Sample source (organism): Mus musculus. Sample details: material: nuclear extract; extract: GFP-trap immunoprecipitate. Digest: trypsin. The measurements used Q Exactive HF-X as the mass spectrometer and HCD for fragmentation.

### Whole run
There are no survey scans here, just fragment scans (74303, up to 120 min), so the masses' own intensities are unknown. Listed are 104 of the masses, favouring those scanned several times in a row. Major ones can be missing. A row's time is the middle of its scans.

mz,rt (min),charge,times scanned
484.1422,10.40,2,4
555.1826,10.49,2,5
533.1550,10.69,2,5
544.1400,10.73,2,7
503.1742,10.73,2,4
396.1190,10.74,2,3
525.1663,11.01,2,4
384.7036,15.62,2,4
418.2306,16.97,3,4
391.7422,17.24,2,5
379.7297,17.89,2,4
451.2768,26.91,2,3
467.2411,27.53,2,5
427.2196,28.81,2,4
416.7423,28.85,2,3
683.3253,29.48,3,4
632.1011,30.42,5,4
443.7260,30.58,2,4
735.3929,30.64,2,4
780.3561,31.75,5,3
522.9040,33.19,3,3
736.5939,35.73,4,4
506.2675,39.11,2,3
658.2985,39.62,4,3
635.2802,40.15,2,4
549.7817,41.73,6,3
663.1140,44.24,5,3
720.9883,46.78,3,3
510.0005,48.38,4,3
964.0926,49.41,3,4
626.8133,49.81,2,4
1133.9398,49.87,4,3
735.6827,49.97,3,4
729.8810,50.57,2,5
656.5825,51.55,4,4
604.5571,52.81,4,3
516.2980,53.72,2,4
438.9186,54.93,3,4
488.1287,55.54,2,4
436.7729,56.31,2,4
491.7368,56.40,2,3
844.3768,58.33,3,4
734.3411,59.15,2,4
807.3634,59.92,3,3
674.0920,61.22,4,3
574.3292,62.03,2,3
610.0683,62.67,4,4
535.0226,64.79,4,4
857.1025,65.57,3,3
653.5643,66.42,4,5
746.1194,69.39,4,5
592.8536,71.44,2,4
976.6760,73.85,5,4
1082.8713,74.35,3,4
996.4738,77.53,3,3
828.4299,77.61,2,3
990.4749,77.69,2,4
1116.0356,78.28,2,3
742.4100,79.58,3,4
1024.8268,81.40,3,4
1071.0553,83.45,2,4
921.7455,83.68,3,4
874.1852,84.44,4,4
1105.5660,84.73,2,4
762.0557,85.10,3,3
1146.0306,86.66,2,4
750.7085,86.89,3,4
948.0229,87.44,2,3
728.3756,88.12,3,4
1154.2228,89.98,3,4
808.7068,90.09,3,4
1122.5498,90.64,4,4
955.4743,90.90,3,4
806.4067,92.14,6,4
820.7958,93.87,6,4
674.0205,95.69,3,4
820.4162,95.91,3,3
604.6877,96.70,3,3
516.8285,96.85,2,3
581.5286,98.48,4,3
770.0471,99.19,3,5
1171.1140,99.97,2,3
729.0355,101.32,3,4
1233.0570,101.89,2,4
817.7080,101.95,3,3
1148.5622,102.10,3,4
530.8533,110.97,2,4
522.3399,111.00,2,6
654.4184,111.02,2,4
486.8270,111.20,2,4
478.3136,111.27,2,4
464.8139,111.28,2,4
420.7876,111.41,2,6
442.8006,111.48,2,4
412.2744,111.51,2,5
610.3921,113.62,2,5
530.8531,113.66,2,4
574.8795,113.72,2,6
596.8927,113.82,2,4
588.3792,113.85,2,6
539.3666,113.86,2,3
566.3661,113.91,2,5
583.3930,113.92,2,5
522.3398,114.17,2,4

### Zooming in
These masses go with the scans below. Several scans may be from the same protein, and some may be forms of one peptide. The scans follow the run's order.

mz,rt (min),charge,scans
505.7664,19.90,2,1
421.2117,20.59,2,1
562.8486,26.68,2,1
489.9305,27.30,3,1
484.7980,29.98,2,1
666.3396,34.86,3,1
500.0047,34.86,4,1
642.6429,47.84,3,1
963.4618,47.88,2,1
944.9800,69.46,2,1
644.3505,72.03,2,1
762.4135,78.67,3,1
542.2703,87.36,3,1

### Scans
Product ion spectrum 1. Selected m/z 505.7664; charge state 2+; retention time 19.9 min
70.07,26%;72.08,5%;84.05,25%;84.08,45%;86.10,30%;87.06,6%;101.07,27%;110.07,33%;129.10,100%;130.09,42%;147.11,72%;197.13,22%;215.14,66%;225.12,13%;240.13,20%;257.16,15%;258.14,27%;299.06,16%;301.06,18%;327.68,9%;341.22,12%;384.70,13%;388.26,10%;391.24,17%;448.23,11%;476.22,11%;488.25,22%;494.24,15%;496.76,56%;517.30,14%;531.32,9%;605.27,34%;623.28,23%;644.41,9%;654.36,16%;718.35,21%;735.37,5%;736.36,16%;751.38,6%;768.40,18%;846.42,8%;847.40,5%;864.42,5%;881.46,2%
Ranking:
1) ELNHEIQK (99%)
Source protein: Lysine-specific demethylase 2B (Kdm2b, Q6P1G2)
Ion assignments: 147.11 y1, 388.26 y3, 517.30 y4, 654.36 y5, 327.68 y5^2, 768.40 y6, 384.70 y6^2, 494.24 b4, 623.28 b5, 736.36 b6, 864.42 b7, 129.10 y1-H2O, 130.09 y1-NH3, 257.16 y2-H2O, 258.14 y2-NH3, 751.38 y6-NH3, 225.12 b2-H2O, 476.22 b4-H2O, 605.27 b5-H2O, 718.35 b6-H2O, 846.42 b7-H2O, 215.14 a2, 496.76 parent-H2O^2, 84.05 imm E-H2O, 84.08 imm K-NH3, 86.10 imm L/I, 87.06 imm N, 101.07 imm Q, 110.07 imm H

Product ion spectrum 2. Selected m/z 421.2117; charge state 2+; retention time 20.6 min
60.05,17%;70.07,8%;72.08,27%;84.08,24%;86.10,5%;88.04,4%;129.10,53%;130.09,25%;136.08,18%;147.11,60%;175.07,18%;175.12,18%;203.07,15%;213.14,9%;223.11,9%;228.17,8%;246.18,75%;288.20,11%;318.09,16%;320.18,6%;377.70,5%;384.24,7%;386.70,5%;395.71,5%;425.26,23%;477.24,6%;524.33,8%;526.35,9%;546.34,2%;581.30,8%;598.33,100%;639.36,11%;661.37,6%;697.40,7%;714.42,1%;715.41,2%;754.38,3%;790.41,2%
Ranking:
1) SDDVHLR (99%)
Source protein: Lysine-specific demethylase 2B (Kdm2b, Q6P1G2)
Ion assignments: 175.12 y1, 288.20 y2, 425.26 y3, 524.33 y4, 639.36 y5, 320.18 y5^2, 754.38 y6, 377.70 y6^2, 203.07 b2, 318.09 b3, 60.05 a1, 175.07 a2, 72.08 imm V, 86.10 imm L/I, 88.04 imm D

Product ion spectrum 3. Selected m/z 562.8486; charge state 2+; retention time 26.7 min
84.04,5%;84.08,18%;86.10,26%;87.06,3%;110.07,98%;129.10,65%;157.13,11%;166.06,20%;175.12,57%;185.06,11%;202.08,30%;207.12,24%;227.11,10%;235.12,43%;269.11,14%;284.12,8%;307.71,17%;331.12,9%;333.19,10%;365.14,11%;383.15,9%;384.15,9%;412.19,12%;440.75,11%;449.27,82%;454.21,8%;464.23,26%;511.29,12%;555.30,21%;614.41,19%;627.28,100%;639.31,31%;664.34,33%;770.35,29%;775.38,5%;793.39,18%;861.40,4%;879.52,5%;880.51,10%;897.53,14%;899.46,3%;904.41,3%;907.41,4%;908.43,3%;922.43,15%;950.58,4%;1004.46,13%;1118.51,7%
Ranking:
1) KVPADGILRR (90%)
Source protein: Lysine-specific demethylase 2B (Kdm2b, Q6P1G2)
Ion assignments: 175.12 y1, 614.41 y5, 307.71 y5^2, 897.53 y8, 449.27 y8^2, 511.29 b5, 950.58 b9, 879.52 y8-H2O, 880.51 y8-NH3, 440.75 y8-NH3^2, 284.12 int(PAD), 84.08 imm K-NH3, 86.10 imm L/I
Probable second peptide in the scan: SNEETVMSAR, charge 2, m/z 562.26; its peaks: 202.08 b2, 331.12 b3, 333.19 y3, 464.23 y4, 664.34 y6, 793.39 y7, 922.43 y8

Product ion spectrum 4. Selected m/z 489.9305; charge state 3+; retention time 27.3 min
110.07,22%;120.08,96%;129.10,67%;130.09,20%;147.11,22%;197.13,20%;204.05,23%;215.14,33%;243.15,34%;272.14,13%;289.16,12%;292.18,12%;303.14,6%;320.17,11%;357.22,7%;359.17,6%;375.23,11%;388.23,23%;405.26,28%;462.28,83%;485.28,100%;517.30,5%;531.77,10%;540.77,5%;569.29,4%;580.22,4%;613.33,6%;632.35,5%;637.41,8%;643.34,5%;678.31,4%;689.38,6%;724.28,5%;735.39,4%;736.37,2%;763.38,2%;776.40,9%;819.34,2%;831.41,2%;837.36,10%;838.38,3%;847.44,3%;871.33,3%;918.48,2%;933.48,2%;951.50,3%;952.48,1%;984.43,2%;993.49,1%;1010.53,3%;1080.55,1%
Relative to scan 1, the neutral mass is about 457.25 Da heavier. Recurring here: scan 1's y1 and y4. Moved by the same mass, divided by the ion's charge: that scan's b4 to 951.50 (b8 here), b5 to 1080.55 (b9 here), y6^2 to 613.33 (y10^2 here).
Ranking:
1) ELSKELNHEIQK (90%)
Source protein: Lysine-specific demethylase 2B (Kdm2b, Q6P1G2)
Ion assignments: 147.11 y1, 517.30 y4, 1010.53 y8, 613.33 y10^2, 951.50 b8, 1080.55 b9, 540.77 b9^2, 129.10 y1-H2O, 130.09 y1-NH3, 993.49 y8-NH3, 569.29 b5-H2O, 933.48 b8-H2O, 531.77 b9-H2O^2, 215.14 a2, 110.07 imm H

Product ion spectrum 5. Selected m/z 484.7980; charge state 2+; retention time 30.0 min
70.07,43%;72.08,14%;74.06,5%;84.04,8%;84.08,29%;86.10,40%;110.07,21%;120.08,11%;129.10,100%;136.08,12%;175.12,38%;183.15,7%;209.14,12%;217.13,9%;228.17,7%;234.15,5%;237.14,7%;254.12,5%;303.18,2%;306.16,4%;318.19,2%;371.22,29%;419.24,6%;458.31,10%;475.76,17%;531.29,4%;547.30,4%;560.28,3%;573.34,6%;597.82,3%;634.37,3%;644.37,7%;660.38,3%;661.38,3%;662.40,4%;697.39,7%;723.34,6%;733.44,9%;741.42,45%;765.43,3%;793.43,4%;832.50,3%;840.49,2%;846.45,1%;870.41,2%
Relative to scan 3, the neutral mass is about 156.10 Da lighter. Shared peaks include that scan's y1. Shifted by that mass, divided by the ion's charge: scan 3's y5 to 458.31 (y4 here), y8 to 741.42 (y7 here), y8^2 to 371.22 (y7^2 here).
Ranking:
1) KVPADGILR (99%)
Source protein: Lysine-specific demethylase 2B (Kdm2b, Q6P1G2)
Ion assignments: 175.12 y1, 458.31 y4, 573.34 y5, 644.37 y6, 741.42 y7, 371.22 y7^2, 840.49 y8, 228.17 b2, 70.07 imm P, 72.08 imm V, 84.08 imm K-NH3, 86.10 imm L/I

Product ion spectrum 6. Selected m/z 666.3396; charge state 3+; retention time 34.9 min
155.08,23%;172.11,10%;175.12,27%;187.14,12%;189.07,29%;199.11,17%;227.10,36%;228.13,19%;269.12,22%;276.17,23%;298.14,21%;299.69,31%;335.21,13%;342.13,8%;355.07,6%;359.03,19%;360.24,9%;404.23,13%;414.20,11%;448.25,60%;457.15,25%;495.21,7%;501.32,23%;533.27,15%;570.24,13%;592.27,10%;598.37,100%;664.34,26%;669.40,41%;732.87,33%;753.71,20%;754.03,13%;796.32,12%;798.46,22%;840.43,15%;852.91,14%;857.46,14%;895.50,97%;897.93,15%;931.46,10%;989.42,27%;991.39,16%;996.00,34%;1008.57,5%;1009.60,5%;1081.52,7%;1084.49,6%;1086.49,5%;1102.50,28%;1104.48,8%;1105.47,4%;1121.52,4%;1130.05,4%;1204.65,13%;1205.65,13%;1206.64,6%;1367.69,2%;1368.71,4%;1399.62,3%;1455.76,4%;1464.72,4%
Ranking:
1) FKQEPEDDLPEAPPKTR (99%)
Source protein: Lysine-specific demethylase 2B (Kdm2b, Q6P1G2)
Ion assignments: 175.12 y1, 501.32 y4, 598.37 y5, 299.69 y5^2, 669.40 y6, 335.21 y6^2, 798.46 y7, 895.50 y8, 448.25 y8^2, 1008.57 y9, 1367.69 y12, 1464.72 y13, 732.87 y13^2, 276.17 b2, 404.23 b3, 533.27 b4, 989.42 b8, 495.21 b8^2, 1102.50 b9, 1399.62 b12, 1084.49 b9-H2O, 852.91 b15-NH3^2, 199.11 int(EP-CO), 227.10 int(EP), 298.14 int(PEA), 342.13 int(PED), 457.15 int(PEDD), 570.24 int(PEDDL)

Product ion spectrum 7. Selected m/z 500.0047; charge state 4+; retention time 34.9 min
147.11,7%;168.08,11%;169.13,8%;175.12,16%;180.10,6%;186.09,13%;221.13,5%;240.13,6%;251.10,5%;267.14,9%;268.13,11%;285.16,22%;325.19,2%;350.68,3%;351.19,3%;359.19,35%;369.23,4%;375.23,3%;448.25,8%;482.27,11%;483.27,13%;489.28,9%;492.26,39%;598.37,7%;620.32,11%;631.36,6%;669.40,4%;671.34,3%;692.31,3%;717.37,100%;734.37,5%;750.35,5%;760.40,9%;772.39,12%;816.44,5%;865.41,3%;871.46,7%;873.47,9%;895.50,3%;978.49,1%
Same neutral mass as scan 6, in a different charge state and at about the same time. The peaks in common include scan 6's y1, y5, y6, y8 and y8^2.
Ranking:
1) FKQEPEDDLPEAPPKTR (90%)
Source protein: Lysine-specific demethylase 2B (Kdm2b, Q6P1G2)
Ion assignments: 175.12 y1, 598.37 y5, 669.40 y6, 895.50 y8, 448.25 y8^2

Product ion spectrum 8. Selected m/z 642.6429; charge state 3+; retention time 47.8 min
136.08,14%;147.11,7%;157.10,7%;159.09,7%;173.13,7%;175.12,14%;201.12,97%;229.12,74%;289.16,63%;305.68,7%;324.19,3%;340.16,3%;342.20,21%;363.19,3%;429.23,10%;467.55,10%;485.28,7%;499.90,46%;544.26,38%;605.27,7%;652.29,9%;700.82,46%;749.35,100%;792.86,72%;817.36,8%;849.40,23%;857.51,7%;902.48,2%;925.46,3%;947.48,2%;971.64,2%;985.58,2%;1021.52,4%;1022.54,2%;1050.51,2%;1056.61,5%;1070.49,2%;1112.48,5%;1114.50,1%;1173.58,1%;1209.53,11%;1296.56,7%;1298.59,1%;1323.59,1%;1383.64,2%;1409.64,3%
Ranking:
1) DLLSPPTDNRPGQMDNR (99%)
Source protein: Lysine-specific demethylase 2B (Kdm2b, Q6P1G2)
Ion assignments: 175.12 y1, 289.16 y2, 817.36 y7, 544.26 y9^2, 652.29 y11^2, 700.82 y12^2, 749.35 y13^2, 792.86 y14^2, 849.40 y15^2, 229.12 b2, 342.20 b3, 429.23 b4, 324.19 b3-H2O, 201.12 a2

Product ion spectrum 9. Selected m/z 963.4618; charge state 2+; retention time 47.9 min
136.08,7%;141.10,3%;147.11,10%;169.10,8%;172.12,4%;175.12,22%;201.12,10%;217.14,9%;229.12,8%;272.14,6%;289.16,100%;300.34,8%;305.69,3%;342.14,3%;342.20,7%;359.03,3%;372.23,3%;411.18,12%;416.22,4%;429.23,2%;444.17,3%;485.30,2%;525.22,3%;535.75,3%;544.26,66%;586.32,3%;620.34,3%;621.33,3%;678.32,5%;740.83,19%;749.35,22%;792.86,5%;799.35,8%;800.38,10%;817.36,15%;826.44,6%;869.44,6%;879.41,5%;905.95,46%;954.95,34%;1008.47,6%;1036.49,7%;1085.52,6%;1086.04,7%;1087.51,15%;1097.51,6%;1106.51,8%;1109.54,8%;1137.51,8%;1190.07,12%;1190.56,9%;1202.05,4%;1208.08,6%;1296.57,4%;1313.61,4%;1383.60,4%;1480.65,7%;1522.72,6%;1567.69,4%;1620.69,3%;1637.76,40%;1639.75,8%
The same neutral mass as scan 8, in a different charge state and at about the same time. The peaks in common include that scan's b3, b4, y1, y2, y7, y9^2, y13^2 and y14^2.
Ranking:
1) DLLSPPTDNRPGQMDNR (99%)
Source protein: Lysine-specific demethylase 2B (Kdm2b, Q6P1G2)
Ion assignments: 175.12 y1, 289.16 y2, 817.36 y7, 1087.51 y9, 544.26 y9^2, 749.35 y13^2, 792.86 y14^2, 905.95 y16^2, 229.12 b2, 342.20 b3, 429.23 b4, 1522.72 b14, 1637.76 b15, 272.14 y2-NH3, 799.35 y7-H2O, 1383.60 y12-NH3, 1480.65 y13-NH3, 740.83 y13-NH3^2, 1567.69 y14-NH3, 201.12 a2, 954.95 parent-NH3^2, 411.18 int(PPTD)

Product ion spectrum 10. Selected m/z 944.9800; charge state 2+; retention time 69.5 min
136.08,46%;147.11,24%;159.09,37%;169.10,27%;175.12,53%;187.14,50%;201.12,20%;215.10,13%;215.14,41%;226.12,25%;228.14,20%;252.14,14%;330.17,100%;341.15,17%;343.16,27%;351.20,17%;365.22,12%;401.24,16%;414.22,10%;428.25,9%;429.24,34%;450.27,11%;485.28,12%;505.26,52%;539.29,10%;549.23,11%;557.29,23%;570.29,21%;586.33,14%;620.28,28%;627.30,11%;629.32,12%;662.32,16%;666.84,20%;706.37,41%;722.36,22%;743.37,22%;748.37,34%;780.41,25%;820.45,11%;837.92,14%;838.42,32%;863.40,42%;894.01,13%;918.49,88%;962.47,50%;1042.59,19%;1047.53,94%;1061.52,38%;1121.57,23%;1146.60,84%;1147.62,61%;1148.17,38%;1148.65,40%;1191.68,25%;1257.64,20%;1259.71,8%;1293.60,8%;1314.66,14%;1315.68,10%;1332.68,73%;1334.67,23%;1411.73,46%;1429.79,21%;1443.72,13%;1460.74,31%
Ranking:
1) TLDVQWVEGLKDAQMR (99%)
Source protein: Lysine-specific demethylase 2B (Kdm2b, Q6P1G2)
Ion assignments: 175.12 y1, 505.26 y4, 620.28 y5, 748.37 y6, 918.49 y8, 1047.53 y9, 1146.60 y10, 1332.68 y11, 666.84 y11^2, 1460.74 y12, 780.41 y13^2, 837.92 y14^2, 215.14 b2, 330.17 b3, 429.24 b4, 557.29 b5, 743.37 b6, 1314.66 y11-H2O, 722.36 y12-NH3^2, 539.29 b5-H2O, 187.14 a2, 401.24 a4, 215.10 int(DV), 228.14 int(VQ), 343.16 int(DVQ), 414.22 int(VQW), 159.09 imm W
Probable second peptide in the scan: LVNTLNTVPSLGQSPGPVVVSNNSSAQR, charge 3, m/z 945.84; its peaks: 428.25 b4, 662.32 y6, 863.40 y8, 962.47 y9, 1411.73 y14

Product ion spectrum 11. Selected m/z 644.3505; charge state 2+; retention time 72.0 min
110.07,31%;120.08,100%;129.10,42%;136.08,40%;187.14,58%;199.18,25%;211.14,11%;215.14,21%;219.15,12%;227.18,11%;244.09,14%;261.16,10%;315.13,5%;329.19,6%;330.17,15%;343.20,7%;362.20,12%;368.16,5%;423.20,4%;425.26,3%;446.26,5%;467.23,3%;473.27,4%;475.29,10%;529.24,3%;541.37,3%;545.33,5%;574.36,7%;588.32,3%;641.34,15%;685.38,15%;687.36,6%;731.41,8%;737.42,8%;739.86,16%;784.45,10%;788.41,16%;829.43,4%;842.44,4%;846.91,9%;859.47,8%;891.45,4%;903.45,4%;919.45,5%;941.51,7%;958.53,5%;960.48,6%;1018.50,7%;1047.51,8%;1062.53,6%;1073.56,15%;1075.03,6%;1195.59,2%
Compared with scan 10, the neutral mass is about 601.26 Da lighter. Shared peaks include that scan's b2 and b3. Moved by the same mass: that scan's y9 to 446.26 (y4 here), y10 to 545.33 (y5 here), y11 to 731.41 (y6 here), y12 to 859.47 (y7 here).
Ranking:
1) TLDVQWVEGLK (99%)
Source protein: Lysine-specific demethylase 2B (Kdm2b, Q6P1G2)
Ion assignments: 446.26 y4, 545.33 y5, 731.41 y6, 859.47 y7, 958.53 y8, 1073.56 y9, 215.14 b2, 330.17 b3, 842.44 b7, 129.10 y1-H2O, 941.51 y8-NH3, 187.14 a2, 529.24 int(DVQW)

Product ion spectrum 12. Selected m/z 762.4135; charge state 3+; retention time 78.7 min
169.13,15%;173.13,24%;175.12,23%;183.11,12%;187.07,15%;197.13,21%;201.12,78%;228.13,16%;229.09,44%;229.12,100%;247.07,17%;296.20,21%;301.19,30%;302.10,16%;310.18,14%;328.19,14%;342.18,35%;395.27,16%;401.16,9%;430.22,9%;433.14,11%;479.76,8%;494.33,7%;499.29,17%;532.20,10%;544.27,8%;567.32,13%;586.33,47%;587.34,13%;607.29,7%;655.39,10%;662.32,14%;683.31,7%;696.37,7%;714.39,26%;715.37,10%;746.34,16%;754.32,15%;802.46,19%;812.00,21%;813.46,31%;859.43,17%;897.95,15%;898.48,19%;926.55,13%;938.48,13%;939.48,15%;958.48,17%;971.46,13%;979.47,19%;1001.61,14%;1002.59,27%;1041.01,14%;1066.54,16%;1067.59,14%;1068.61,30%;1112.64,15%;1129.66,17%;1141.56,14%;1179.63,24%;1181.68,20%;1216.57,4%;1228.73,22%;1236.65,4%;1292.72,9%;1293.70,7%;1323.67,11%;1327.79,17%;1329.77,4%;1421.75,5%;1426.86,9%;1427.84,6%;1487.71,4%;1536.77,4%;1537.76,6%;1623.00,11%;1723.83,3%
Ranking:
1) MDGEVMPVVVVQNATVLDLKK (90%)
Source protein: U11/U12 small nuclear ribonucleoprotein 25 kDa protein (Snrnp25, Q8VIK1)
Ion assignments: 1001.61 y9, 1129.66 y10, 1228.73 y11, 1327.79 y12, 1426.86 y13, 1623.00 y15, 812.00 y15^2, 247.07 b2, 433.14 b4, 532.20 b5, 1112.64 y10-NH3, 655.39 y12-H2O^2, 1068.61 y20-H2O^2
Probable second peptide in the scan: VEVYADADEILQEEIKEYK, charge 3, m/z 762.05; its peaks: 229.12 b2, 310.18 y2, 328.19 b3, 567.32 y4, 938.48 y7, 1066.54 y8, 1179.63 y9, 1292.72 y10, 1421.75 y11

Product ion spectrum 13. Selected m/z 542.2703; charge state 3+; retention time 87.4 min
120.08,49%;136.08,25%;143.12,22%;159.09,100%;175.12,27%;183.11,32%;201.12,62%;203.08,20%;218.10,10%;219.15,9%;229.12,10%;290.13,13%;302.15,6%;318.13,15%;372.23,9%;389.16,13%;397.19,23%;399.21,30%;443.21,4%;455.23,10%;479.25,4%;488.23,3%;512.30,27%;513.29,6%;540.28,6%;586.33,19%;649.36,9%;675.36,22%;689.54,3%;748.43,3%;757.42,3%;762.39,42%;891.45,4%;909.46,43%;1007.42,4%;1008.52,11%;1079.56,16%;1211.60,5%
Ranking:
1) EVWMAVFSYLSHR (99%)
Source protein: Lysine-specific demethylase 2B (Kdm2b, Q6P1G2)
Ion assignments: 175.12 y1, 399.21 y3, 512.30 y4, 675.36 y5, 762.39 y6, 909.46 y7, 455.23 y7^2, 1008.52 y8, 1079.56 y9, 229.12 b2, 891.45 y7-H2O, 397.19 b3-H2O, 201.12 a2, 203.08 int(MA), 290.13 int(WM-CO), 302.15 int(MAV), 318.13 int(WM), 389.16 int(WMA), 488.23 int(VWMA), 120.08 imm F, 136.08 imm Y, 159.09 imm W

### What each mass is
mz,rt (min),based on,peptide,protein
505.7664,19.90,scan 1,ELNHEIQK,Kdm2b
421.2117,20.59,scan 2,SDDVHLR,Kdm2b
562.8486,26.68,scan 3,KVPADGILRR,Kdm2b
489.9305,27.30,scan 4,ELSKELNHEIQK,Kdm2b
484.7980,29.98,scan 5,KVPADGILR,Kdm2b
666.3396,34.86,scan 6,FKQEPEDDLPEAPPKTR,Kdm2b
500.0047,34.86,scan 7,FKQEPEDDLPEAPPKTR,Kdm2b
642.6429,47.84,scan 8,DLLSPPTDNRPGQMDNR,Kdm2b
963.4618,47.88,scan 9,DLLSPPTDNRPGQMDNR,Kdm2b
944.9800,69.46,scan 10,TLDVQWVEGLKDAQMR,Kdm2b
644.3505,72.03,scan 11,TLDVQWVEGLK,Kdm2b
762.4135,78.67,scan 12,MDGEVMPVVVVQNATVLDLKK,Snrnp25
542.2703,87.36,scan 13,EVWMAVFSYLSHR,Kdm2b

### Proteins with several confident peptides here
- Scans 1, 2, 3, 4, 5, 6, 7, 8, 9, 10, 11 and 13: 10 peptides of Lysine-specific demethylase 2B (Kdm2b, Q6P1G2). These scans cover residues 757-766, 768-774, 862-878, 922-933, 1041-1053 and 1150-1182 of its 1309 residues.